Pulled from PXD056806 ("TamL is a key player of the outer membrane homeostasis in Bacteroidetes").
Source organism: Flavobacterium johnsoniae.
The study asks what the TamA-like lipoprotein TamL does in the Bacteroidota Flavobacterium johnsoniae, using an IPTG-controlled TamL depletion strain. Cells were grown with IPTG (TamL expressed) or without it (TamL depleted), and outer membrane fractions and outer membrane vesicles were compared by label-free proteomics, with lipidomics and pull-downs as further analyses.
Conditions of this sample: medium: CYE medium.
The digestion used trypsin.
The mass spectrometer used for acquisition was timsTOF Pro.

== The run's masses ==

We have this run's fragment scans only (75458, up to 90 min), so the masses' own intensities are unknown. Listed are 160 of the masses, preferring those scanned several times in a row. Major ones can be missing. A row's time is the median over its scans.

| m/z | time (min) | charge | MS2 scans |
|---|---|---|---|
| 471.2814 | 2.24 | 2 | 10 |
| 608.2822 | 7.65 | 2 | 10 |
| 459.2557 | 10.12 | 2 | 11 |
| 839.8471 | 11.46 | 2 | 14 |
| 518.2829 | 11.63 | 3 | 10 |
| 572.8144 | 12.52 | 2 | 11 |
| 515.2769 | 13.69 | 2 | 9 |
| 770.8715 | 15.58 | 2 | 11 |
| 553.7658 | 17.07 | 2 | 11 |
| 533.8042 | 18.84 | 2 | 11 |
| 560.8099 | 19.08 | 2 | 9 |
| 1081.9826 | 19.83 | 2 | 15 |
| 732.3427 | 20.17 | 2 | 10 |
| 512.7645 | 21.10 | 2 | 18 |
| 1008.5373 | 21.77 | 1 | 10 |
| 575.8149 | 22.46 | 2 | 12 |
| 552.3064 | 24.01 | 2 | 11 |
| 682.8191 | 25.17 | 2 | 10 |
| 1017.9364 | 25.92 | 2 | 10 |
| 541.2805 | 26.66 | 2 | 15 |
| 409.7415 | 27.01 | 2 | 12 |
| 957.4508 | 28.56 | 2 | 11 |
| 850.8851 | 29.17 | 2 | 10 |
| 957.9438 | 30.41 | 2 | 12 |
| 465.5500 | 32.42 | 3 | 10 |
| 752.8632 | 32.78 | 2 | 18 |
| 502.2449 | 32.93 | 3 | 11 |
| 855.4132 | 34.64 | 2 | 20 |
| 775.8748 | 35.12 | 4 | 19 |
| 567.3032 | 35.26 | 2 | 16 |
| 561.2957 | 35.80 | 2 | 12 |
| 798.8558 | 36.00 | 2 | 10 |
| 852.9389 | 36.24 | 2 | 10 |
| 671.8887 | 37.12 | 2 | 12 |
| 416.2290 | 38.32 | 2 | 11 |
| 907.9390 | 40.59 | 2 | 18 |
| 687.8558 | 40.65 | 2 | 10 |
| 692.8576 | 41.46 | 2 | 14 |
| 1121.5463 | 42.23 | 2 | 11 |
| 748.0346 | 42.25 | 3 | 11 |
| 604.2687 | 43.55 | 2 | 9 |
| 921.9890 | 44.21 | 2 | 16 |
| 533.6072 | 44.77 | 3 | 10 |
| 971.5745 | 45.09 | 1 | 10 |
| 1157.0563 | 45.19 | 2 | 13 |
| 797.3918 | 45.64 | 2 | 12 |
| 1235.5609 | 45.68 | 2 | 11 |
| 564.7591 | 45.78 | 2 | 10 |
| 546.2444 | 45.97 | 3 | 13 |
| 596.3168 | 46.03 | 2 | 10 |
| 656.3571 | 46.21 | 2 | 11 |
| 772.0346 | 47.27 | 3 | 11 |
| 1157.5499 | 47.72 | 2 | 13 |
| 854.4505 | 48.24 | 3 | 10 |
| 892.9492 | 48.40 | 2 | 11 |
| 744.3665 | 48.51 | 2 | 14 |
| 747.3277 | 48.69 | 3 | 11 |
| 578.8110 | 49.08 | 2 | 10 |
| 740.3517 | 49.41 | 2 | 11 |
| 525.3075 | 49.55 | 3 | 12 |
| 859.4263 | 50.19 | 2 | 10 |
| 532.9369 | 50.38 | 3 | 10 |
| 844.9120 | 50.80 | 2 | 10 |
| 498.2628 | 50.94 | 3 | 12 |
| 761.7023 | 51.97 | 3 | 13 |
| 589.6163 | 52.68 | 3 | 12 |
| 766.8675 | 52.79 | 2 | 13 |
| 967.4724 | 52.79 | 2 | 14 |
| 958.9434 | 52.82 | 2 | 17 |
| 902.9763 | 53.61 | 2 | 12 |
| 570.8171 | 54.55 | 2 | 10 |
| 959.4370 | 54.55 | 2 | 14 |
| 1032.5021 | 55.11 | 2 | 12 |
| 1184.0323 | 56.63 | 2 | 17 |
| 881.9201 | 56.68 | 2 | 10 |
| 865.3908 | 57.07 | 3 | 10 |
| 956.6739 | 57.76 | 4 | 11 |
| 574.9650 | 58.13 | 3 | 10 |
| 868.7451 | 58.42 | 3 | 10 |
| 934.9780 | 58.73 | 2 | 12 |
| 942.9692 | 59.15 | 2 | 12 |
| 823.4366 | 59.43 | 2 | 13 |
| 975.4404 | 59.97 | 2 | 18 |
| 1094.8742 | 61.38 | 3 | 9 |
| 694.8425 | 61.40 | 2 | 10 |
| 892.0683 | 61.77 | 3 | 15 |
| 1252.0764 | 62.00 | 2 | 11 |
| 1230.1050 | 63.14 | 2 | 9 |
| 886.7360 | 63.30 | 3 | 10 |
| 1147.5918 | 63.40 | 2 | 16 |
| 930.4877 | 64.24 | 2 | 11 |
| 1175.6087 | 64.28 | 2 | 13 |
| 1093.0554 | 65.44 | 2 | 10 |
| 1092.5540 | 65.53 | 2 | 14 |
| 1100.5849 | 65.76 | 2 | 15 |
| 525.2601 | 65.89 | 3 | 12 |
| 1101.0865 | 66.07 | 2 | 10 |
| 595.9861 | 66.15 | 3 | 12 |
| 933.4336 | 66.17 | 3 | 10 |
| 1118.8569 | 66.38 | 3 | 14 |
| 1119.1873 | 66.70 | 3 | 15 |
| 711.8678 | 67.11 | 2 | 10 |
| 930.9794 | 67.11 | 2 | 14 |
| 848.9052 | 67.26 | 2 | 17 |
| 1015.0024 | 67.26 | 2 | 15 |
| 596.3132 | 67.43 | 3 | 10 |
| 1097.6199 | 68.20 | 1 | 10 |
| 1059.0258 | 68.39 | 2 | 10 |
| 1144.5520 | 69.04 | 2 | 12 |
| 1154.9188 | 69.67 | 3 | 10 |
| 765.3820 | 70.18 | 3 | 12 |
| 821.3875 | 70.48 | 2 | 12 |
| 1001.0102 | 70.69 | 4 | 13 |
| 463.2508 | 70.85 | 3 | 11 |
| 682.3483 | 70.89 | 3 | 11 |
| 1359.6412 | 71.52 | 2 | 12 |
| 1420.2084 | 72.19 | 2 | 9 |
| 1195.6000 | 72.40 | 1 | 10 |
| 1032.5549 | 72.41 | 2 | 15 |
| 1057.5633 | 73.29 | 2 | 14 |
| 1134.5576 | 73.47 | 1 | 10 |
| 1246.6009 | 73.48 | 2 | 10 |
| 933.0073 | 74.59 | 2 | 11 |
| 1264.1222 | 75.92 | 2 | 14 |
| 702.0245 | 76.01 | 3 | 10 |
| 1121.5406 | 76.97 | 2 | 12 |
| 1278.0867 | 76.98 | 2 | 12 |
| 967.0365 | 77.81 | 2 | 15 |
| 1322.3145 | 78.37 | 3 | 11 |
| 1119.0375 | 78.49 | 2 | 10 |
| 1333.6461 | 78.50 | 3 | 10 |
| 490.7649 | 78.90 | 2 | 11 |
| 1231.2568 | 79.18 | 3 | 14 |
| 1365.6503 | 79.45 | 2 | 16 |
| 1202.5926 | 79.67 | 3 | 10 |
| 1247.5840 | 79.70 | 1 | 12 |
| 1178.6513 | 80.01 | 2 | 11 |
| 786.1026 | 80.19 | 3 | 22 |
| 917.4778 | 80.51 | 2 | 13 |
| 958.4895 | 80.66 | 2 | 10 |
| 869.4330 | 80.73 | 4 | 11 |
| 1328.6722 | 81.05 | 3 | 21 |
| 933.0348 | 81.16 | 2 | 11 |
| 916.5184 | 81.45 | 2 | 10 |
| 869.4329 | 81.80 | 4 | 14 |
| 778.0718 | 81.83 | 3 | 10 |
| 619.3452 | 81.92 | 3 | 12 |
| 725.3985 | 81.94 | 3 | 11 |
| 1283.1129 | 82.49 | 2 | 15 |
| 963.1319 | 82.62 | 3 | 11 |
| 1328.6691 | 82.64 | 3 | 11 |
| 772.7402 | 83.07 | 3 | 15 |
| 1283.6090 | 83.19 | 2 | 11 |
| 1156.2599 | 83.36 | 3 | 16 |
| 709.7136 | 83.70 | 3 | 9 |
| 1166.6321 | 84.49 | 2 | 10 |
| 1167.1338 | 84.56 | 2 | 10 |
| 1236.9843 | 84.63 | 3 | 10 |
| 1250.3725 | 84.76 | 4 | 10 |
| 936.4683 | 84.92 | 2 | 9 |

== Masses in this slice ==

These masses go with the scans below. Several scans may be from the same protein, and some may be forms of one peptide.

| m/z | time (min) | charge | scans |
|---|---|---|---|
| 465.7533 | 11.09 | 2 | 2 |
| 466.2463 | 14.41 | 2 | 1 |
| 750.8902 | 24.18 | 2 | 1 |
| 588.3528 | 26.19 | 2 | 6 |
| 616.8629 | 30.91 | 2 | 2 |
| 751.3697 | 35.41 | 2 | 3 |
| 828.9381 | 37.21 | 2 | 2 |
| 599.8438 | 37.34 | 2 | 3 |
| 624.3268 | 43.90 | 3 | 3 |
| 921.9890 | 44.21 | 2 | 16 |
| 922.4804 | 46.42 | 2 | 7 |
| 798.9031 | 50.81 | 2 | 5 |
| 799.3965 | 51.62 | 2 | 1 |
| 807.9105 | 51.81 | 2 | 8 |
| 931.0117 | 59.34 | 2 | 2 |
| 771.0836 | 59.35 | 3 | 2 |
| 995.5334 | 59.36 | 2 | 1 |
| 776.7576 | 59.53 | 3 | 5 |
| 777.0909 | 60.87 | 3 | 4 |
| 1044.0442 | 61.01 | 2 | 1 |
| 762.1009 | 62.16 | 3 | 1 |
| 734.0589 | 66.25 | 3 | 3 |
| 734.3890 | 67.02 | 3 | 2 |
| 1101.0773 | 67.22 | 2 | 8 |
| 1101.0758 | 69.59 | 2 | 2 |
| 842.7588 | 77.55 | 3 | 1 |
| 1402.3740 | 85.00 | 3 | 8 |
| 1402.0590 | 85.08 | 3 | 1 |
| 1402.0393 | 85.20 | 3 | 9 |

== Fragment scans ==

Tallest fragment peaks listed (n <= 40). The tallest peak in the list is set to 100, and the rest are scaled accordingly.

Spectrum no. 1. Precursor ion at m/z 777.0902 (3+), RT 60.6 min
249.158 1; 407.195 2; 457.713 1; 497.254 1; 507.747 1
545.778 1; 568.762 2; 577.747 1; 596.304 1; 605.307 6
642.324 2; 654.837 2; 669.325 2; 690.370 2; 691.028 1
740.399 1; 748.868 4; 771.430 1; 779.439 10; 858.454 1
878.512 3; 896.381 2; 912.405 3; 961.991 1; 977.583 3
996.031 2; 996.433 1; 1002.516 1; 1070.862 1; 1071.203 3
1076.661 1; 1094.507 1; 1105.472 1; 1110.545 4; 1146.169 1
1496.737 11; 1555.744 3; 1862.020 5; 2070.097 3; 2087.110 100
Best hit: LQPESQNLNEVVVVGYGVQKK via the M+1 peak
Match confidence: 0.45
Lower-ranked matches: LQPESQNLN(deam)EVVVVGYGVQKK [0.15]; LQPESQN(deam)LNEVVVVGYGVQKK [0.15]; LQPESQ(deam)NLNEVVVVGYGVQKK [0.10]
From: TonB-linked outer membrane protein, SusC/RagA family (SAMN05444388_101374, A0A1M5GE35)
Fragment annotation for the leading candidate: y(7) 779.44 | y(8) +V 878.51 | y(9) +V 977.58 | y(10) +V 1076.66 | y(19) 2087.11 | y(19)-17 2070.10 | internal PESQNL 669.33

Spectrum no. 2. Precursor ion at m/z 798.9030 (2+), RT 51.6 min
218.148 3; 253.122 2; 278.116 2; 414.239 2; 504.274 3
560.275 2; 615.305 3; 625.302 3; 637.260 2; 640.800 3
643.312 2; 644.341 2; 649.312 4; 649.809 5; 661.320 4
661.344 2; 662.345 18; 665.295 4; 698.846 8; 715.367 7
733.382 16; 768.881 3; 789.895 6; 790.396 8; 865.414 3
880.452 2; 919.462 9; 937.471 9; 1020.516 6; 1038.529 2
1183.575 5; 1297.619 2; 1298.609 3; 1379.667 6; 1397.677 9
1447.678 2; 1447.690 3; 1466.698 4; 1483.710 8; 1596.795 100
Best hit: ISVNYT(-h2o)GFAGTSQAAK
Match confidence: 0.90
Lower-ranked matches: n/a
From: TonB-linked outer membrane protein, SusC/RagA family (SAMN05444388_101374, A0A1M5GE35)
Fragment annotation: y(2) +AK 218.15 | y(5) +SQA 504.27 | y(7) +GT 662.35 | y(8) +A 733.38 | y(9) +F 880.45 | y(10) +G 937.47 | y(11) +T(-h2o) 1020.52 | y(12) +Y 1183.58 | y(13) +N 1297.62 | y(13)(2+) 649.31 | y(14)(2+) +V 698.85 | y(15) +S 1483.71 | b(4) 414.24 | b(14) 1379.67 | y(7)-18 644.34 | y(8)-18 715.37 | y(10)-18 919.46 | y(13)-17(2+) 640.80 | y(15)-17 1466.70 | b(5)-17 560.28 | b(6)-17 643.31 | precursor-18(2+) 789.90 | precursor-17(2+) 790.40 | precursor 1596.80 | internal NY 278.12 | y(13)(2+)+i 649.81

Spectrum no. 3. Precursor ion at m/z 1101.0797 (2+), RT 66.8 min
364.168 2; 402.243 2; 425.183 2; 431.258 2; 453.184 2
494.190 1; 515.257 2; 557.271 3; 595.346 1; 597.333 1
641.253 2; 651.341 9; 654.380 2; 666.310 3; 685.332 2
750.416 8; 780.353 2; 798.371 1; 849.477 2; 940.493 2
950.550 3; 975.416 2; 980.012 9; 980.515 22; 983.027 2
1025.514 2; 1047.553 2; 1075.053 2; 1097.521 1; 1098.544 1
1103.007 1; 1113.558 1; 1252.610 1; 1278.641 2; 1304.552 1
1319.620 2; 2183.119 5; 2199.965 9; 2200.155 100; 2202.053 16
Best hit: LQPESQNLNEVVVVGYGVQK via the M+1 peak
Match confidence: 0.40
Lower-ranked matches: LQ(deam)PESQNLNEVVVVGYGVQK [0.20]; LQPESQN(deam)LNEVVVVGYGVQK [0.10]; LQPESQ(deam)NLNEVVVVGYGVQK [0.10]
From: TonB-linked outer membrane protein, SusC/RagA family (SAMN05444388_101374, A0A1M5GE35)
Fragment annotation for the leading candidate: y(4) 431.26 | y(6) +GY 651.34 | y(7) +V 750.42 | y(8) +V 849.48 | y(18)(2+) 980.01 | b(11) 1252.61 | b(6)-17 666.31 | b(7)-17 780.35 | precursor 2200.16 | y(18)(2+)+i 980.52

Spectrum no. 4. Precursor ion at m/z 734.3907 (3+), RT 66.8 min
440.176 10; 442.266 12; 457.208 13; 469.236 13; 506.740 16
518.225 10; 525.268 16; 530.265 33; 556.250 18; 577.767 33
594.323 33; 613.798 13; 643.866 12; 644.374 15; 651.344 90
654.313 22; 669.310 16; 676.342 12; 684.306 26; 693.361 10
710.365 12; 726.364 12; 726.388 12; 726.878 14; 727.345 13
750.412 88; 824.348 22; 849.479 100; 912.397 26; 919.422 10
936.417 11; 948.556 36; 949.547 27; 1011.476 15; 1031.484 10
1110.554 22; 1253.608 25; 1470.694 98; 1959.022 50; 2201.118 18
Best hit: LQ(deam)PESQNLNEVVVVGYGVQK
Match confidence: 0.45
Lower-ranked matches: LQPESQN(deam)LNEVVVVGYGVQK [0.15]; LQPESQNLN(deam)EVVVVGYGVQK [0.10]; LQPESQNLNEVVVVGYGVQK via the M+1 peak [0.10]
From: TonB-linked outer membrane protein, SusC/RagA family (SAMN05444388_101374, A0A1M5GE35), if the peptide is right
Fragment annotation for the leading candidate: y(5) 594.32 | y(6) +G 651.34 | y(7) +V 750.41 | y(8) +V 849.48 | y(9) +V 948.56 | y(18) 1959.02 | b(4) 469.24 | b(5) +S 556.25 | b(11) 1253.61

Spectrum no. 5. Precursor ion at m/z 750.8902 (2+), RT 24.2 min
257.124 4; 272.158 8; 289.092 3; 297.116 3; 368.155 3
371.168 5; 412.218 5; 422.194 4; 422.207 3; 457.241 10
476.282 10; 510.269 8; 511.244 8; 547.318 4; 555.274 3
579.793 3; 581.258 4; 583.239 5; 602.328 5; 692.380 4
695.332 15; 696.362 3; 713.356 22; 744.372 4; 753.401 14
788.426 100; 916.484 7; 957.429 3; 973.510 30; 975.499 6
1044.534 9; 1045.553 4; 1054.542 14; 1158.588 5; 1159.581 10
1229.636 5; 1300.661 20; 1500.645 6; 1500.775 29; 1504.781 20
Best hit: SIAANAGQPGSASTIR
Match confidence: 0.99
Lower-ranked matches: n/a
From: TonB-linked outer membrane protein, SusC/RagA family (SAMN05444388_101374, A0A1M5GE35)
Fragment annotation: y(4) 476.28 | y(5) +A 547.32 | y(8) +PGS 788.43 | y(9) +Q 916.48 | y(10) +G 973.51 | y(11) +A 1044.53 | y(12) +N 1158.59 | y(12)(2+) 579.79 | y(13) +A 1229.64 | y(14) +A 1300.66 | b(3) +SIA 272.16 | b(5) +AN 457.24 | b(8) +AGQ 713.36 | b(6)-18 510.27 | b(6)-17 511.24 | precursor 1500.78 | internal AAN 257.12 | internal NAGQ 371.17

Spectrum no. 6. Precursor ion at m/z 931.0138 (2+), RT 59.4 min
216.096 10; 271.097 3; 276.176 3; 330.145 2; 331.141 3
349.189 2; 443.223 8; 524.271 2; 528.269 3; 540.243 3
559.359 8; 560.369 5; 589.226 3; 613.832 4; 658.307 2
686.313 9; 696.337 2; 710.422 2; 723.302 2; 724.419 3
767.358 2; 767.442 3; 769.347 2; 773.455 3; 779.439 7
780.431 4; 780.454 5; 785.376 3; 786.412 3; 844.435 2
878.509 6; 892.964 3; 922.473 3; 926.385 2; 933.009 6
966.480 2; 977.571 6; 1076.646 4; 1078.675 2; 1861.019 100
Best hit: SQNLNEVVVVGYGVQKK
Match confidence: 0.99
Lower-ranked matches: n/a
From: TonB-linked outer membrane protein, SusC/RagA family (SAMN05444388_101374, A0A1M5GE35)
Fragment annotation: y(5) 559.36 | y(7) +GY 779.44 | y(8) +V 878.51 | y(9) +V 977.57 | y(10) +V 1076.65 | b(2) +SQ 216.10 | b(3) +N 330.15 | b(4) +L 443.22 | b(6) +NE 686.31 | b(7) +V 785.38 | b(5)-17 540.24 | b(7)-18 767.36 | b(9)-17 966.48 | precursor 1861.02

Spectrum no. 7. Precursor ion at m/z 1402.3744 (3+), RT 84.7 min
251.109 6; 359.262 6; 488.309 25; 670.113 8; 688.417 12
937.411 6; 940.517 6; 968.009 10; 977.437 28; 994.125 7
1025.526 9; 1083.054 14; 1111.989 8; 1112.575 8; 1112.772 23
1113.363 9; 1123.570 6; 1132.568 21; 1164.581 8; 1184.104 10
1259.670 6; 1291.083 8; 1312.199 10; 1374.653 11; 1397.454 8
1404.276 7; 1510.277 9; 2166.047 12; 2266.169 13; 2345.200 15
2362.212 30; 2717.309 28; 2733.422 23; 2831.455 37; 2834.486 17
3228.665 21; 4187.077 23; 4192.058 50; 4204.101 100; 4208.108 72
Best hit: GFTTLNNNDPLWVVDGVVVDN(deam)GGIGYLNQSDIESIEVLK
Match confidence: 0.45
Lower-ranked matches: GFTTLNNNDPLWVVDGVVVDNGGIGYLNQSDIESIEVLK via the M+1 peak [0.10]
From: TonB-linked outer membrane protein, SusC/RagA family (SAMN05444388_101374, A0A1M5GE35), if the peptide is right
Fragment annotation for the leading candidate: y(3) +VLK 359.26 | y(4) +E 488.31 | y(6) +SI 688.42 | y(18)(2+) 968.01 | y(19)(2+) +N(deam) 1025.53 | y(20)(2+) +D 1083.05 | y(21)(2+) +V 1132.57 | y(26) 2733.42 | y(30) 3228.67 | b(9) 977.44 | y(21)-18(2+) 1123.57 | y(22)-18 2345.20

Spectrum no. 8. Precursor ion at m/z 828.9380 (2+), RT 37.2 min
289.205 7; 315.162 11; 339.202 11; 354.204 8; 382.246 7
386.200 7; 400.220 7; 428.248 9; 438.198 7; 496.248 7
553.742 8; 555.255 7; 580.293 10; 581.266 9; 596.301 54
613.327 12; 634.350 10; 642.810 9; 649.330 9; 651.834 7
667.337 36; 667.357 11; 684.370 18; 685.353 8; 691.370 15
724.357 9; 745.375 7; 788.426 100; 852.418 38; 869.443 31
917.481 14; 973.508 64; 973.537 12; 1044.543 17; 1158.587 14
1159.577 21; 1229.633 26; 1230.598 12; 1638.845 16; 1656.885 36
Against scan 5, the neutral mass is about 156.10 Da heavier. Recurring here: that scan's y(8), y(10), y(11), y(12) and y(13). Shifted by that mass: scan 5's b(3) to 428.25 (b(5) here), b(5) to 613.33 (b(7) here), b(8) to 869.44 (b(10) here).
Best hit: GVSIAANAGQPGSASTIR
Match confidence: 0.90
Lower-ranked matches: n/a
From: TonB-linked outer membrane protein, SusC/RagA family (SAMN05444388_101374, A0A1M5GE35)
Fragment annotation: y(6) 634.35 | y(7) +G 691.37 | y(8) +P 788.43 | y(10) +GQ 973.51 | y(11) +A 1044.54 | y(12) +N 1158.59 | y(13) +A 1229.63 | b(5) 428.25 | b(7) +AN 613.33 | b(8) +A 684.37 | b(10) +GQ 869.44 | b(4)-18 339.20 | b(7)-17 596.30 | b(8)-17 667.34 | b(9)-17 724.36 | b(10)-17 852.42

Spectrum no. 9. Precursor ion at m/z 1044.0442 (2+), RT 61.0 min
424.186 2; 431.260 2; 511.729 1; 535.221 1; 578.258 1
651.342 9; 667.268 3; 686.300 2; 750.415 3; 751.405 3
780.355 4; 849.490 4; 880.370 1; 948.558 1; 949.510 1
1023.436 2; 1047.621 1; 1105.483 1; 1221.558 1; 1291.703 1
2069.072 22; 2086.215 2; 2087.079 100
Best hit: QPESQNLNEVVVVGYGVQK
Match confidence: 0.90
Lower-ranked matches: n/a
From: TonB-linked outer membrane protein, SusC/RagA family (SAMN05444388_101374, A0A1M5GE35)
Fragment annotation: y(4) 431.26 | y(6) +GY 651.34 | y(7) +V 750.42 | y(8) +V 849.49 | y(9) +V 948.56 | y(10) +V 1047.62 | b(4)-18 424.19 | b(6)-17 667.27 | b(7)-17 780.36 | b(9)-17 1023.44 | b(11)-17 1221.56 | precursor 2087.08

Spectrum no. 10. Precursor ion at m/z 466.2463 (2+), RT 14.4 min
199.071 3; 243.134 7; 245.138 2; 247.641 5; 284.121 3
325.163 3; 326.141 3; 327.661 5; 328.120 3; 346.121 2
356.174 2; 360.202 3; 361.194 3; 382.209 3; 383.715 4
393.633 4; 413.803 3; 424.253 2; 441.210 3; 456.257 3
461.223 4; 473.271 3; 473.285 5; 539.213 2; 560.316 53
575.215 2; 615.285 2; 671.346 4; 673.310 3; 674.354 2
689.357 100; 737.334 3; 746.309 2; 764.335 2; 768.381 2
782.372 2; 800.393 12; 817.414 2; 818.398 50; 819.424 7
Best hit: IEQ(deam)SLQGR
Match confidence: 0.99
Lower-ranked matches: n/a
From: TonB-linked outer membrane protein, SusC/RagA family (SAMN05444388_101374, A0A1M5GE35)
Fragment annotation: y(3) +QGR 360.20 | y(4) +L 473.29 | y(5) +S 560.32 | y(6) +Q(deam) 689.36 | y(7) +E 818.40 | b(2) +IE 243.13 | y(4)-17 456.26 | y(6)-18 671.35 | y(7)-18 800.39

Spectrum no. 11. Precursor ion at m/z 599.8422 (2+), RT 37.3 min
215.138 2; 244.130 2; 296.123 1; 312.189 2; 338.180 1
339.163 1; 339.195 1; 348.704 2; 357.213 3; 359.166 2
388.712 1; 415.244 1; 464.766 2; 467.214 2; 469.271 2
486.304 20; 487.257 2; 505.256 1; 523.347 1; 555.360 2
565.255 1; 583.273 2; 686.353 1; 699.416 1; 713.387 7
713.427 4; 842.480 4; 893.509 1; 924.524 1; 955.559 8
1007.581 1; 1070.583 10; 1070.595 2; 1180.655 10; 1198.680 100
Best hit: KDLENLPITR
Match confidence: 0.99
Lower-ranked matches: n/a
From: TonB-linked outer membrane protein, SusC/RagA family (SAMN05444388_101374, A0A1M5GE35)
Fragment annotation: y(4) 486.30 | y(6) +NL 713.43 | y(7) +E 842.48 | y(8) +L 955.56 | y(9) +D 1070.58 | b(2) +KD 244.13 | b(3) +L 357.21 | b(6) +ENL 713.39 | y(4)-17 469.27 | y(6)-17(2+) 348.70 | b(5)-17 583.27 | precursor 1198.68

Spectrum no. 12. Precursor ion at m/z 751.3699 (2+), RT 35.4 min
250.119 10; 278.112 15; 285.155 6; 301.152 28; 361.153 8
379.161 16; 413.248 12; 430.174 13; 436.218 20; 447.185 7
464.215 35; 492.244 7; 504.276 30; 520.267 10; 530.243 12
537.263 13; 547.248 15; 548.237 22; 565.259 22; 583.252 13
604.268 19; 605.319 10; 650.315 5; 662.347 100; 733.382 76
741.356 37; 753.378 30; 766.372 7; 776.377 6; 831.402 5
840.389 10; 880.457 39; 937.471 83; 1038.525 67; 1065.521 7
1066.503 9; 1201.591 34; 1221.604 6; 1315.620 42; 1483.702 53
Relative to scan 2, this peptide measures about 95.07 Da lighter. Recurring here: scan 2's y(5), y(7), y(8), y(9) and y(10).
Best hit: SVNYTGFAGTSQAAK
Match confidence: 0.99
Lower-ranked matches: n/a
From: TonB-linked outer membrane protein, SusC/RagA family (SAMN05444388_101374, A0A1M5GE35)
Fragment annotation: y(5) 504.28 | y(6) +T 605.32 | y(7) +G 662.35 | y(8) +A 733.38 | y(9) +F 880.46 | y(10) +G 937.47 | y(11) +T 1038.53 | y(12) +Y 1201.59 | y(13) +N 1315.62 | b(3) +SVN 301.15 | b(4) +Y 464.22 | b(5) +T 565.26 | b(8) +GFA 840.39 | b(4)-17 447.19 | b(5)-18 547.25 | b(5)-17 548.24 | b(6)-18 604.27 | a(4) 436.22 | a(5) 537.26 | internal NY-28 250.12 | internal NY 278.11 | internal NYT-18 361.15 | internal NYT 379.16

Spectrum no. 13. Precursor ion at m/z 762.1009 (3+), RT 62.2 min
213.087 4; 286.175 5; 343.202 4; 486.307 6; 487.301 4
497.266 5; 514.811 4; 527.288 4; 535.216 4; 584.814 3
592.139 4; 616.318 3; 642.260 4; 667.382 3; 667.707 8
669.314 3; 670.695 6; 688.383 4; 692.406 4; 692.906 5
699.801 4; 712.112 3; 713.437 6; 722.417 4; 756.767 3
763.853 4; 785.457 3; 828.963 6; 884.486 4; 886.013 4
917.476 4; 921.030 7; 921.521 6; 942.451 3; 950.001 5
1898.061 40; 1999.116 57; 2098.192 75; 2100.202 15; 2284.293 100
Best hit: SVVTGAISSVKGKDLENLPITR
Match confidence: 0.90
Lower-ranked matches: n/a
From: TonB-linked outer membrane protein, SusC/RagA family (SAMN05444388_101374, A0A1M5GE35)
Fragment annotation: y(4) 486.31 | y(6) +NL 713.44 | y(12)(2+) 692.41 | y(14)(2+) +SV 785.46 | y(15)(2+) +S 828.96 | y(17)(2+) +AI 921.03 | y(18) +G 1898.06 | y(19) +T 1999.12 | y(20) +V 2098.19 | b(3) +SVV 286.18 | y(9)-17(2+) 527.29 | b(6)-18 497.27 | precursor 2284.29 | y(12)(2+)+i 692.91

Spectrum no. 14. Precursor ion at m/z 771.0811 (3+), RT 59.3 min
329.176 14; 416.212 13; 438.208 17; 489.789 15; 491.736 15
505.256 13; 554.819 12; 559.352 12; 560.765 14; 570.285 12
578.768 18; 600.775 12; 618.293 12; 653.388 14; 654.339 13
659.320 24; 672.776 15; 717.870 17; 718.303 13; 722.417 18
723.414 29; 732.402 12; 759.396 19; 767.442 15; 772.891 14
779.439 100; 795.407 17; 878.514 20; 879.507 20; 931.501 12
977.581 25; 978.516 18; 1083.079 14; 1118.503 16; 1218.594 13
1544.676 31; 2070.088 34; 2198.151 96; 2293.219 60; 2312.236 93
Best hit: LQPESQNLN(-nh3)EVVVVGYGVQKK
Match confidence: 0.10
Lower-ranked matches: LQPESQN(-nh3)LNEVVVVGYGVQKK [0.10]; LQPESQ(-nh3)NLNEVVVVGYGVQKK [0.10]
The fragments leave the site open.
From: TonB-linked outer membrane protein, SusC/RagA family (SAMN05444388_101374, A0A1M5GE35), if the peptide is right
Fragment annotation for the leading candidate: y(5) 559.35 | y(6) +Y 722.42 | y(7) +G 779.44 | y(8) +V 878.51 | y(9) +V 977.58 | y(19) 2070.09 | y(20) +Q 2198.15 | b(20)(2+) 1083.08 | y(18)-17(2+) 978.52 | b(10)-18 1118.50

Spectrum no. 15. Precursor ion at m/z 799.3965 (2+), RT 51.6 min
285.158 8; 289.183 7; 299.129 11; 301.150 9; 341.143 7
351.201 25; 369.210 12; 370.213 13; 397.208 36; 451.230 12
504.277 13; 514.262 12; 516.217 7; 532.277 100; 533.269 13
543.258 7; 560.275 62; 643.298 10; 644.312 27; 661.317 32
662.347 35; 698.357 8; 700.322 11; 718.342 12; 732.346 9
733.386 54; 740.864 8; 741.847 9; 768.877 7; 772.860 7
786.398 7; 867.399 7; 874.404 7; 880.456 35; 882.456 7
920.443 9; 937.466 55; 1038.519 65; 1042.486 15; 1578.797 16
Against scan 2, this peptide measures about 0.99 Da heavier. Recurring here: scan 2's y(5), y(7), y(8), y(9) and y(10).
Best hit: ISVN(-nh3)YTGFAGTSQAAK
Match confidence: 0.70
Lower-ranked matches: n/a
From: TonB-linked outer membrane protein, SusC/RagA family (SAMN05444388_101374, A0A1M5GE35), if the peptide is right
Fragment annotation: y(3) +AAK 289.18 | y(5) +SQ 504.28 | y(7) +GT 662.35 | y(8) +A 733.39 | y(9) +F 880.46 | y(10) +G 937.47 | y(11) +T 1038.52 | b(4) 397.21 | b(5) +Y 560.28 | b(6) +T 661.32 | b(7) +G 718.34 | y(10)-17 920.44 | b(6)-18 643.30 | b(7)-18 700.32 | a(4) 369.21 | a(5) 532.28

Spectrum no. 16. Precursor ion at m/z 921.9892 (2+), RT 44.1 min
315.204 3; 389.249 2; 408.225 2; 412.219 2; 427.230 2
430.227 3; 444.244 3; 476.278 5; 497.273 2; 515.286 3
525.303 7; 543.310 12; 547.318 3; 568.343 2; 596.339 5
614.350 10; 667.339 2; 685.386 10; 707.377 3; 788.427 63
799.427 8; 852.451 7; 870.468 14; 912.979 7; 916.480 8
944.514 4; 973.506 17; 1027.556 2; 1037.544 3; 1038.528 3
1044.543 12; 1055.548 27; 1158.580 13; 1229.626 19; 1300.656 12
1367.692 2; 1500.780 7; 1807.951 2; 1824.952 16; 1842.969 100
Compared with scan 8, this peptide measures about 186.10 Da heavier. The peaks in common include scan 8's y(8), y(10), y(11), y(12) and y(13). Moved by the same mass: that scan's b(5) to 614.35 (b(7) here), b(7) to 799.43 (b(9) here), b(8) to 870.47 (b(10) here), b(10) to 1055.55 (b(12) here).
Best hit: VSGVSIAANAGQPGSASTIR
Match confidence: 0.99
Lower-ranked matches: n/a
From: TonB-linked outer membrane protein, SusC/RagA family (SAMN05444388_101374, A0A1M5GE35)
Fragment annotation: y(3) +TIR 389.25 | y(4) +S 476.28 | y(5) +A 547.32 | y(8) +PGS 788.43 | y(9) +Q 916.48 | y(10) +G 973.51 | y(11) +A 1044.54 | y(12) +N 1158.58 | y(13) +A 1229.63 | y(14) +A 1300.66 | y(15)(2+) +I 707.38 | y(16) +S 1500.78 | b(5) 430.23 | b(6) +I 543.31 | b(7) +A 614.35 | b(8) +A 685.39 | b(9) +N 799.43 | b(10) +A 870.47 | b(12) +GQ 1055.55 | b(16) 1367.69 | b(5)-18 412.22 | b(6)-18 525.30 | b(7)-18 596.34 | b(10)-18 852.45 | b(12)-18 1037.54 | b(12)-17 1038.53 | a(12) 1027.56 | precursor-18(2+) 912.98 | precursor 1842.97

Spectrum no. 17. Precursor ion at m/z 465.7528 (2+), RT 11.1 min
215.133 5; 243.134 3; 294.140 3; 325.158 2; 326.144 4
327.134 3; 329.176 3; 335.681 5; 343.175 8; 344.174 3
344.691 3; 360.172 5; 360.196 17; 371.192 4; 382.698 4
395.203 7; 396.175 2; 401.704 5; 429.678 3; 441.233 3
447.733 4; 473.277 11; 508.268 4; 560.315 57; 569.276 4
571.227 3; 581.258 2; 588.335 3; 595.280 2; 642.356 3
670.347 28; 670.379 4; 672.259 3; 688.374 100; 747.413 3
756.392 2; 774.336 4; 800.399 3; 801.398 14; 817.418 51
Relative to scan 10, this peptide measures about 0.99 Da lighter. The peaks in common include that scan's b(2), y(3), y(4) and y(5). Shifted by that mass: that scan's y(6) to 688.37, y(7) to 817.42.
Best hit: IEQSLQGR
Match confidence: 0.99
Lower-ranked matches: n/a
From: TonB-linked outer membrane protein, SusC/RagA family (SAMN05444388_101374, A0A1M5GE35)
Fragment annotation: y(3) +QGR 360.20 | y(4) +L 473.28 | y(5) +S 560.32 | y(6) +Q 688.37 | y(6)(2+) 344.69 | y(7) +E 817.42 | b(2) +IE 243.13 | b(3) +Q 371.19 | b(7) 756.39 | y(3)-17 343.18 | y(6)-18(2+) 335.68 | y(7)-17 800.40

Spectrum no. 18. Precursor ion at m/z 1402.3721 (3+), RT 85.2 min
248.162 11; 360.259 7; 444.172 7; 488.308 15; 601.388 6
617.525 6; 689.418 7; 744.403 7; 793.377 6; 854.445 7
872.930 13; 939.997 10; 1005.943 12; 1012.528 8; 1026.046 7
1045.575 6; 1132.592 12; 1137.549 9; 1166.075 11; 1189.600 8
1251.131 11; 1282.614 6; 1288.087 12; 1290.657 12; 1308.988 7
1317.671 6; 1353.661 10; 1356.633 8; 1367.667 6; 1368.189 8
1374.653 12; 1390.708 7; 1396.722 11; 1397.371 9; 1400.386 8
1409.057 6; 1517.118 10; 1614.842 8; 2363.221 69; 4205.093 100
Best hit: GFTTLNNNDPLWVVDGVVVDN(deam)GGIGYLNQSDIESIEVLK
Match confidence: 0.10
Lower-ranked matches: GFTTLNNN(deam)DPLWVVDGVVVDNGGIGYLNQSDIESIEVLK [0.10]; GFTTLN(deam)NNDPLWVVDGVVVDNGGIGYLNQSDIESIEVLK [0.05]; GFTTLNN(deam)NDPLWVVDGVVVDNGGIGYLNQSDIESIEVLK [0.05]
The fragments leave the site open.
From: TonB-linked outer membrane protein, SusC/RagA family (SAMN05444388_101374, A0A1M5GE35), if the peptide is right
Fragment annotation for the leading candidate: y(4) 488.31 | y(5) +I 601.39 | y(9) 1045.58 | y(10) +S 1132.59 | y(13)(2+) +LNQ 744.40 | y(15)(2+) +GY 854.45 | y(22) 2363.22 | y(25)(2+) +DGV 1317.67 | y(30)(2+) 1614.84 | y(24)-18(2+) 1251.13 | b(12)-17 1356.63 | precursor 4205.09

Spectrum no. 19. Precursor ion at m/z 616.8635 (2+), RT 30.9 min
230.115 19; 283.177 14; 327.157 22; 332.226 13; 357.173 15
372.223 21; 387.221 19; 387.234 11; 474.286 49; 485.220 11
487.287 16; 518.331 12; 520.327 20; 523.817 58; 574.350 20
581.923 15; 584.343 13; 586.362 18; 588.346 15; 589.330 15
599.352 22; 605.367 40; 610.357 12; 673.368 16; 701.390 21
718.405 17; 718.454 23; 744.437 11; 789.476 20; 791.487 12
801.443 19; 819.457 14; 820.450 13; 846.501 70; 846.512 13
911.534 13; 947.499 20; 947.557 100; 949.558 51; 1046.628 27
Relative to scan 13, this peptide measures about 1051.57 Da lighter. Shifted by that mass: that scan's y(18) to 846.50 (y(9) here), y(19) to 947.56 (y(10) here), y(20) to 1046.63 (y(11) here).
Best hit: SVVTGAISSVKGK
Match confidence: 0.99
Lower-ranked matches: n/a
From: TonB-linked outer membrane protein, SusC/RagA family (SAMN05444388_101374, A0A1M5GE35)
Fragment annotation: y(3) +KGK 332.23 | y(5) +SV 518.33 | y(6) +S 605.37 | y(7) +I 718.45 | y(8) +A 789.48 | y(9) +G 846.50 | y(10) +T 947.56 | y(10)(2+) 474.29 | y(11) +V 1046.63 | y(11)(2+) 523.82 | b(4) 387.22 | y(6)-17 588.35 | b(7)-18 610.36 | internal TGA 230.12

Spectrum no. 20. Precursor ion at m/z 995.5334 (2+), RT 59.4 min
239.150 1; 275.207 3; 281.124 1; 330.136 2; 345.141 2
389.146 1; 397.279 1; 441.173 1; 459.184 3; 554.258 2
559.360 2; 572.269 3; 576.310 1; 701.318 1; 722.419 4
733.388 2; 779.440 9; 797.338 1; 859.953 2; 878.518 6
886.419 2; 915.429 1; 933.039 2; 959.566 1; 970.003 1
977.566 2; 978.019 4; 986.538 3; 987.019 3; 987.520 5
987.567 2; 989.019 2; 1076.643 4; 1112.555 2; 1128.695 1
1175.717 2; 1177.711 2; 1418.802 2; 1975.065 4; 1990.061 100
Relative to scan 6, this peptide measures about 129.04 Da heavier. Shared peaks include scan 6's y(5), y(7), y(8), y(9) and y(10). Shifted by that mass: that scan's b(2) to 345.14 (b(3) here), b(3) to 459.18 (b(4) here), b(4) to 572.27 (b(5) here).
Best hit: ESQNLNEVVVVGYGVQKK
Match confidence: 0.99
Lower-ranked matches: n/a
From: TonB-linked outer membrane protein, SusC/RagA family (SAMN05444388_101374, A0A1M5GE35)
Fragment annotation: y(2) +KK 275.21 | y(5) +GVQ 559.36 | y(6) +Y 722.42 | y(7) +G 779.44 | y(8) +V 878.52 | y(9) +V 977.57 | y(10) +V 1076.64 | y(11) +V 1175.72 | y(13) +NE 1418.80 | b(3) +ESQ 345.14 | b(4) +N 459.18 | b(5) +L 572.27 | b(10) 1112.56 | b(4)-18 441.17 | b(5)-18 554.26 | b(7)-18 797.34 | precursor-18(2+) 986.54 | precursor-17(2+) 987.02 | precursor 1990.06 | internal VVVV 397.28 | precursor-17(2+)+i 987.52

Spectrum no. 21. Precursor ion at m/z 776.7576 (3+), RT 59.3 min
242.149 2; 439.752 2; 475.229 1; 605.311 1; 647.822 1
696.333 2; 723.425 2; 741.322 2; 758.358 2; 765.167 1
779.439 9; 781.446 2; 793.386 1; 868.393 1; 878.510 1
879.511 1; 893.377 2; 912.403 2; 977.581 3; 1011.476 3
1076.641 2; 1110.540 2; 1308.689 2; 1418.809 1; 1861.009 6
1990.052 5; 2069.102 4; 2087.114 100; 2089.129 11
Relative to scan 20, this peptide measures about 338.20 Da heavier. The peaks in common include scan 20's y(7), y(8), y(9), y(10) and y(13).
Best hit: LQPESQNLNEVVVVGYGVQKK
Match confidence: 0.90
Lower-ranked matches: n/a
From: TonB-linked outer membrane protein, SusC/RagA family (SAMN05444388_101374, A0A1M5GE35)
Fragment annotation: y(7) 779.44 | y(8) +V 878.51 | y(8)(2+) 439.75 | y(9) +V 977.58 | y(10) +V 1076.64 | y(13) +NEV 1418.81 | y(17) 1861.01 | y(18) +E 1990.05 | y(19) +P 2087.11 | b(2) +LQ 242.15 | y(19)-18 2069.10 | y(8)+i 879.51

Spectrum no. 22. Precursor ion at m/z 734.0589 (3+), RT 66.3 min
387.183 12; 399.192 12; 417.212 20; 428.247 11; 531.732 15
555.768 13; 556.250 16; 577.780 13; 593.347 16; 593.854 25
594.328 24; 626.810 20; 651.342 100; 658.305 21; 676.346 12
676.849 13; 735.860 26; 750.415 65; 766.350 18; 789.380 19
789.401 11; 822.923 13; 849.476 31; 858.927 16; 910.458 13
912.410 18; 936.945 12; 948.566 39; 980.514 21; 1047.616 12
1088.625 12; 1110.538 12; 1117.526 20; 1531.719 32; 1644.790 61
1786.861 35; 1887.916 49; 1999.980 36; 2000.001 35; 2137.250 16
Compared with scan 9, this peptide measures about 113.08 Da heavier. Recurring here: that scan's y(6), y(7), y(8), y(9) and y(10).
Best hit: LQPESQNLNEVVVVGYGVQK
Match confidence: 0.90
Lower-ranked matches: n/a
From: TonB-linked outer membrane protein, SusC/RagA family (SAMN05444388_101374, A0A1M5GE35)
Fragment annotation: y(5) 594.33 | y(6) +G 651.34 | y(7) +V 750.42 | y(8) +V 849.48 | y(9) +V 948.57 | y(10) +V 1047.62 | b(8) 910.46

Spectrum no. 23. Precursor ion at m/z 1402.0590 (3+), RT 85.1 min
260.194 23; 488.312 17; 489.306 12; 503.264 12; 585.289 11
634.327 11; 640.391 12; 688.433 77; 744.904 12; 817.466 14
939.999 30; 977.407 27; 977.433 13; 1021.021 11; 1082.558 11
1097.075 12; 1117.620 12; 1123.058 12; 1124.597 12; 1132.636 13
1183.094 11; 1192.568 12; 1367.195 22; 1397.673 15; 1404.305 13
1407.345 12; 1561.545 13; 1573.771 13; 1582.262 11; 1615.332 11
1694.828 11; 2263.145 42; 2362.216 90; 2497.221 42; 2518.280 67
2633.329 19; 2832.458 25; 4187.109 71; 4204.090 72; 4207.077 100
Best hit: GFTTLNNNDPLWVVDGVVVDNGGIGYLNQSDIESIEVLK
Match confidence: 0.90
Lower-ranked matches: n/a
From: TonB-linked outer membrane protein, SusC/RagA family (SAMN05444388_101374, A0A1M5GE35)
Fragment annotation: y(2) +LK 260.19 | y(4) +EV 488.31 | y(6) +SI 688.43 | y(7) +E 817.47 | y(20)(2+) 1082.56 | y(21) +V 2263.15 | y(22) +V 2362.22 | y(24) +GV 2518.28 | y(25) +D 2633.33 | b(6) 634.33 | b(9) +NND 977.43 | b(24) 2497.22 | y(21)-18(2+) 1123.06 | precursor 4204.09

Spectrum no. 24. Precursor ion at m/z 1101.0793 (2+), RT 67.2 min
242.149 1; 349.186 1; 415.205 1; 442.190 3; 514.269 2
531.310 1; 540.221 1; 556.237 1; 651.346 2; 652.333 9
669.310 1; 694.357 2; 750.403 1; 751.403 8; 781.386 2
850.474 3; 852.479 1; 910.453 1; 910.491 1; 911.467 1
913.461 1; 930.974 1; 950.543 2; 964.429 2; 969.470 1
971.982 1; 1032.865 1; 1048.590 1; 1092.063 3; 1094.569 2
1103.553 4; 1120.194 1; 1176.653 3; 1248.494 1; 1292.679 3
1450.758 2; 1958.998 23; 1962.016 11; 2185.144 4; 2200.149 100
Best hit: unknown

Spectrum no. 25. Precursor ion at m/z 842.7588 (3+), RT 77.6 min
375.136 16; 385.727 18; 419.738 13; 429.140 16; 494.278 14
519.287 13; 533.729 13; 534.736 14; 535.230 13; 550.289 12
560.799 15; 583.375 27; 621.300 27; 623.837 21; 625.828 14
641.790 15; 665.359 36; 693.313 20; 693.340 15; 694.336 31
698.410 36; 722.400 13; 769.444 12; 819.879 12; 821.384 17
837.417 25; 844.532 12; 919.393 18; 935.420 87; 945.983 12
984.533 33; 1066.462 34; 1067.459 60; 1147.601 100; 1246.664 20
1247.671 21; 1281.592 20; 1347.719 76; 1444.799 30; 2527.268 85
Best hit: KIDLLDASQYVTIMNEAYT(-h2o)NGGK
Match confidence: 0.80
Lower-ranked matches: n/a
From: TonB-linked outer membrane protein, SusC/RagA family (SAMN05444388_101374, A0A1M5GE35), if the peptide is right
Fragment annotation: y(6) 621.30 | y(8) +EA 821.38 | y(9) +N 935.42 | y(10) +M 1066.46 | y(10)(2+) 533.73 | b(5) 583.38 | b(6) +D 698.41 | b(7) +A 769.44 | b(9) +SQ 984.53 | b(10) +Y 1147.60 | b(11) +V 1246.66 | b(11)(2+) 623.84 | b(12) +T 1347.72 | b(8)-18(2+) 419.74 | b(12)-18(2+) 665.36 | b(13)-17(2+) 722.40 | internal MNE 375.14 | b(11)+i 1247.67

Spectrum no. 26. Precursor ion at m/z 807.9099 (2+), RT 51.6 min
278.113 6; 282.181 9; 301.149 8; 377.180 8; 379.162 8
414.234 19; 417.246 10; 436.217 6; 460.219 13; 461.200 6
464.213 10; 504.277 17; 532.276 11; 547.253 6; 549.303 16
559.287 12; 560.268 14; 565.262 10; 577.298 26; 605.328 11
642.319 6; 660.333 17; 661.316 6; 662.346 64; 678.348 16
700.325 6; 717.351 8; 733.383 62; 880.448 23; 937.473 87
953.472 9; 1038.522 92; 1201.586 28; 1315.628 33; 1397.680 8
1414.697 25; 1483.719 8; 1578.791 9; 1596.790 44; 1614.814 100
Compared with scan 2, this peptide measures about 18.01 Da heavier. Shared peaks include that scan's b(4), y(5), y(7), y(8), y(9) and y(10). Moved by the same mass: scan 2's b(14) to 1397.68, y(11) to 1038.52, y(12) to 1201.59, y(13) to 1315.63.
Best hit: ISVNYTGFAGTSQAAK
Match confidence: 0.99
Lower-ranked matches: n/a
From: TonB-linked outer membrane protein, SusC/RagA family (SAMN05444388_101374, A0A1M5GE35)
Fragment annotation: y(4) 417.25 | y(5) +S 504.28 | y(6) +T 605.33 | y(7) +G 662.35 | y(8) +A 733.38 | y(9) +F 880.45 | y(10) +G 937.47 | y(11) +T 1038.52 | y(12) +Y 1201.59 | y(13) +N 1315.63 | y(14) +V 1414.70 | b(4) 414.23 | b(5) +Y 577.30 | b(6) +T 678.35 | b(9) +GFA 953.47 | b(14) 1397.68 | y(15)-18 1483.72 | b(3)-18 282.18 | b(5)-18 559.29 | b(5)-17 560.27 | b(6)-18 660.33 | b(6)-17 661.32 | b(7)-18 717.35 | a(5) 549.30 | precursor 1614.81 | internal NY 278.11 | internal SVN 301.15 | internal VNY 377.18 | internal NYT 379.16 | internal SVNY 464.21

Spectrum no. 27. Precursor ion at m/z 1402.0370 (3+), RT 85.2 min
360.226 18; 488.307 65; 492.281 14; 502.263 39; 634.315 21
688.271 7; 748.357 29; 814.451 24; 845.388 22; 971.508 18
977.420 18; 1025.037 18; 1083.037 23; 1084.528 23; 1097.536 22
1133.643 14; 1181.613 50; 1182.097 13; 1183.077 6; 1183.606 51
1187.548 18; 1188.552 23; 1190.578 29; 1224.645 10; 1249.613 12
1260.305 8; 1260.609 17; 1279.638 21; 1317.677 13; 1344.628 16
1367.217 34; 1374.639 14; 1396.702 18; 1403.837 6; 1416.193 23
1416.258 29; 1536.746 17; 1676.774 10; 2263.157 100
Same precursor as scan 23 and at about the same time. The peaks in common include that scan's b(6), b(9), y(4) and y(21).
Best hit: GFTTLNNNDPLWVVDGVVVDNGGIGYLNQSDIESIEVLK
Match confidence: 0.60
Lower-ranked matches: n/a
From: TonB-linked outer membrane protein, SusC/RagA family (SAMN05444388_101374, A0A1M5GE35), if the peptide is right
Fragment annotation: y(4) 488.31 | y(19)(2+) 1025.04 | y(21) +VD 2263.16 | y(22)(2+) +V 1181.61 | y(27)(2+) 1416.26 | b(6) 634.32 | b(7) +N 748.36 | b(9) +ND 977.42 | b(11) +PL 1187.55 | b(5)-18 502.26 | b(8)-17 845.39 | b(11)+i 1188.55

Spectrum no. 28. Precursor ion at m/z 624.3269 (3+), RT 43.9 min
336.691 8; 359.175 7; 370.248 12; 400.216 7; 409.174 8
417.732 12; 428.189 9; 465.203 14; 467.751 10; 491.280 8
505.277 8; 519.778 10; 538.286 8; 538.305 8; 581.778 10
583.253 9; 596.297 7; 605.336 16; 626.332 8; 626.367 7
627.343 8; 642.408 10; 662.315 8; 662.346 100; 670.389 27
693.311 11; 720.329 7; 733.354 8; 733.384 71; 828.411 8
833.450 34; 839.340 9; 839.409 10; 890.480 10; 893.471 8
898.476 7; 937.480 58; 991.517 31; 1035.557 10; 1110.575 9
Relative to scan 26, the neutral mass is about 256.15 Da heavier. The peaks in common include scan 26's y(6), y(7), y(8) and y(10). Shifted by that mass: that scan's b(4) to 670.39 (b(7) here), b(5) to 833.45 (b(8) here).
Best hit: AGKISVNYTGFAGTSQAAK
Match confidence: 0.90
Lower-ranked matches: n/a
From: TonB-linked outer membrane protein, SusC/RagA family (SAMN05444388_101374, A0A1M5GE35)
Fragment annotation: y(6) 605.34 | y(7) +G 662.35 | y(8) +A 733.38 | y(10) +GF 937.48 | b(4) 370.25 | b(7) +SVN 670.39 | b(8) +Y 833.45 | b(9)(2+) +T 467.75 | b(10) +G 991.52 | y(4)-17 400.22

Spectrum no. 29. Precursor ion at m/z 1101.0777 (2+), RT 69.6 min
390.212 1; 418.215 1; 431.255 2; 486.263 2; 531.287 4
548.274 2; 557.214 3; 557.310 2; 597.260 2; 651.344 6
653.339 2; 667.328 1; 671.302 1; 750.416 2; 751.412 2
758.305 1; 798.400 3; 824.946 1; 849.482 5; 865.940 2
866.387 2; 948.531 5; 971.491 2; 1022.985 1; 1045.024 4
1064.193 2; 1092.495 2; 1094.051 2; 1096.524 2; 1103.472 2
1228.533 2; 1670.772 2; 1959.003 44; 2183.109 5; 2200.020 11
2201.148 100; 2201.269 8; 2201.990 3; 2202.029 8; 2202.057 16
Best hit: LQ(deam)PESQNLNEVVVVGYGVQK
Match confidence: 0.45
Lower-ranked matches: LQPESQNLNEVVVVGYGVQK via the M+1 peak [0.30]
The 1 Da shift has two readings: isotope or deamidation.
From: TonB-linked outer membrane protein, SusC/RagA family (SAMN05444388_101374, A0A1M5GE35), if the peptide is right
Fragment annotation for the leading candidate: y(4) 431.26 | y(6) +GY 651.34 | y(7) +V 750.42 | y(8) +V 849.48 | y(18) 1959.00 | y(18)-17(2+) 971.49 | precursor 2201.15

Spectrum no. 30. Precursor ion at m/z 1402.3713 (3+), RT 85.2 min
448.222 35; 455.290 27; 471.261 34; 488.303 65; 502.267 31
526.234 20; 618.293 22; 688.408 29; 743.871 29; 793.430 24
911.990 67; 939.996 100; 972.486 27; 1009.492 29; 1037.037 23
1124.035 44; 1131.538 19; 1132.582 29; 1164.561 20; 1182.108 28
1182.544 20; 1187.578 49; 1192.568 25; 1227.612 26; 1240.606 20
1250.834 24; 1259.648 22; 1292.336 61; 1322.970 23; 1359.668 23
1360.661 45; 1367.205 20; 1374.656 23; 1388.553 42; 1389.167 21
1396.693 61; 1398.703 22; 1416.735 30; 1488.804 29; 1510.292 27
Best hit: none found

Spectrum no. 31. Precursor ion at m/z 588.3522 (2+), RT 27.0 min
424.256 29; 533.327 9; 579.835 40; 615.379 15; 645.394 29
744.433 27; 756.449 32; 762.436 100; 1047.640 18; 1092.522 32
Best hit: KSVVTGAISSVK
Match confidence: 0.90
Lower-ranked matches: n/a
From: TonB-linked outer membrane protein, SusC/RagA family (SAMN05444388_101374, A0A1M5GE35)
Fragment annotation: y(5) 533.33 | y(8) +TGA 762.44 | b(8) 756.45 | y(8)-18 744.43 | precursor-17(2+) 579.84

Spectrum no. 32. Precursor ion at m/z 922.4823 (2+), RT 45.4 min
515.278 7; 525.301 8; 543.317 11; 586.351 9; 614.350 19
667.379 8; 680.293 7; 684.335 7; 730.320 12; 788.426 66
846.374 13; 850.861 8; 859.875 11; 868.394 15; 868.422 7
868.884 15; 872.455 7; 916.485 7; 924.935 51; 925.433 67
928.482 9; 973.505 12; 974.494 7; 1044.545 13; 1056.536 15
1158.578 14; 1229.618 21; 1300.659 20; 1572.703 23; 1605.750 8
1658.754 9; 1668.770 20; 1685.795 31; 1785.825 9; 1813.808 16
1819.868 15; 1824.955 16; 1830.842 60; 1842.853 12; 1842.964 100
Best hit: VSGVSIAANAGQPGSASTIR via the M+1 peak
Match confidence: 0.90
Lower-ranked matches: n/a
From: TonB-linked outer membrane protein, SusC/RagA family (SAMN05444388_101374, A0A1M5GE35)
Fragment annotation: y(8) 788.43 | y(9) +Q 916.49 | y(10) +G 973.51 | y(11) +A 1044.55 | y(12) +N 1158.58 | y(13) +A 1229.62 | y(14) +A 1300.66 | y(19)(2+) 872.46 | b(6) 543.32 | b(7) +A 614.35 | b(6)-18 525.30 | b(8)-18 667.38 | precursor 1842.96

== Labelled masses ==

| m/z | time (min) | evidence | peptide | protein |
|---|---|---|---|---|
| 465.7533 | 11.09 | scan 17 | IEQSLQGR | TonB-linked outer membrane protein, SusC/RagA family (A0A1M5GE35) |
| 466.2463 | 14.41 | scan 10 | IEQ(deam)SLQGR | TonB-linked outer membrane protein, SusC/RagA family (A0A1M5GE35) |
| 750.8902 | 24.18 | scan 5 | SIAANAGQPGSASTIR | TonB-linked outer membrane protein, SusC/RagA family (A0A1M5GE35) |
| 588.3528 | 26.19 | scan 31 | KSVVTGAISSVK | TonB-linked outer membrane protein, SusC/RagA family (A0A1M5GE35) |
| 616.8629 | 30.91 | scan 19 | SVVTGAISSVKGK | TonB-linked outer membrane protein, SusC/RagA family (A0A1M5GE35) |
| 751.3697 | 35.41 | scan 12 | SVNYTGFAGTSQAAK | TonB-linked outer membrane protein, SusC/RagA family (A0A1M5GE35) |
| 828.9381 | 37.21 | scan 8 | GVSIAANAGQPGSASTIR | TonB-linked outer membrane protein, SusC/RagA family (A0A1M5GE35) |
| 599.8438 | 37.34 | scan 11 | KDLENLPITR | TonB-linked outer membrane protein, SusC/RagA family (A0A1M5GE35) |
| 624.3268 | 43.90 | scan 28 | AGKISVNYTGFAGTSQAAK | TonB-linked outer membrane protein, SusC/RagA family (A0A1M5GE35) |
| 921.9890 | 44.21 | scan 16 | VSGVSIAANAGQPGSASTIR | TonB-linked outer membrane protein, SusC/RagA family (A0A1M5GE35) |
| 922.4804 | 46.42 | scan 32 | VSGVSIAANAGQPGSASTIR via the M+1 peak | TonB-linked outer membrane protein, SusC/RagA family (A0A1M5GE35) |
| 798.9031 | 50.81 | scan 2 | ISVNYT(-h2o)GFAGTSQAAK | TonB-linked outer membrane protein, SusC/RagA family (A0A1M5GE35) |
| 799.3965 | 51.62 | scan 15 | ISVN(-nh3)YTGFAGTSQAAK (uncertain) | TonB-linked outer membrane protein, SusC/RagA family (A0A1M5GE35), if the peptide is right |
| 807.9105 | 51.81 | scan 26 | ISVNYTGFAGTSQAAK | TonB-linked outer membrane protein, SusC/RagA family (A0A1M5GE35) |
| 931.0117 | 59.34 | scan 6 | SQNLNEVVVVGYGVQKK | TonB-linked outer membrane protein, SusC/RagA family (A0A1M5GE35) |
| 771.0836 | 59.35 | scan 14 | LQPESQNLN(-nh3)EVVVVGYGVQKK (only a guess) | TonB-linked outer membrane protein, SusC/RagA family (A0A1M5GE35), if the peptide is right |
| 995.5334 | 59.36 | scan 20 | ESQNLNEVVVVGYGVQKK | TonB-linked outer membrane protein, SusC/RagA family (A0A1M5GE35) |
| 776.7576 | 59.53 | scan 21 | LQPESQNLNEVVVVGYGVQKK | TonB-linked outer membrane protein, SusC/RagA family (A0A1M5GE35) |
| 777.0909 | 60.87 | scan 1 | LQPESQNLNEVVVVGYGVQKK via the M+1 peak (modification uncertain) | TonB-linked outer membrane protein, SusC/RagA family (A0A1M5GE35) |
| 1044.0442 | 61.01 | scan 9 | QPESQNLNEVVVVGYGVQK | TonB-linked outer membrane protein, SusC/RagA family (A0A1M5GE35) |
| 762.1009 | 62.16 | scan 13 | SVVTGAISSVKGKDLENLPITR | TonB-linked outer membrane protein, SusC/RagA family (A0A1M5GE35) |
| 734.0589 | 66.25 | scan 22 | LQPESQNLNEVVVVGYGVQK | TonB-linked outer membrane protein, SusC/RagA family (A0A1M5GE35) |
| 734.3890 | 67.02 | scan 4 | LQ(deam)PESQNLNEVVVVGYGVQK (only a guess) | TonB-linked outer membrane protein, SusC/RagA family (A0A1M5GE35), if the peptide is right |
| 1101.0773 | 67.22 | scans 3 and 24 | LQPESQNLNEVVVVGYGVQK via the M+1 peak (modification uncertain) | TonB-linked outer membrane protein, SusC/RagA family (A0A1M5GE35) |
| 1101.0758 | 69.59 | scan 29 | LQ(deam)PESQNLNEVVVVGYGVQK (only a guess) | TonB-linked outer membrane protein, SusC/RagA family (A0A1M5GE35), if the peptide is right |
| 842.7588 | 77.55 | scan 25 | KIDLLDASQYVTIMNEAYT(-h2o)NGGK (uncertain) | TonB-linked outer membrane protein, SusC/RagA family (A0A1M5GE35), if the peptide is right |
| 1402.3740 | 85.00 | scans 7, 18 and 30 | GFTTLNNNDPLWVVDGVVVDN(deam)GGIGYLNQSDIESIEVLK (only a guess) | TonB-linked outer membrane protein, SusC/RagA family (A0A1M5GE35), if the peptide is right |
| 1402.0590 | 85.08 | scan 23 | GFTTLNNNDPLWVVDGVVVDNGGIGYLNQSDIESIEVLK | TonB-linked outer membrane protein, SusC/RagA family (A0A1M5GE35) |
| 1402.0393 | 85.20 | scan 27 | GFTTLNNNDPLWVVDGVVVDNGGIGYLNQSDIESIEVLK (uncertain) | TonB-linked outer membrane protein, SusC/RagA family (A0A1M5GE35), if the peptide is right |

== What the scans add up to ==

- Scans 1, 2, 3, 5, 6, 8, 9, 10, 11, 12, 13, 16, 17, 19, 20, 21, 22, 23, 26, 28, 31 and 32: 17 peptides of TonB-linked outer membrane protein, SusC/RagA family (SAMN05444388_101374, A0A1M5GE35). These scans cover residues 95-165, 168-206 and 232-250 of its 1049 residues. Scans 4, 7, 14, 15, 18, 25, 27 and 29 may belong here too.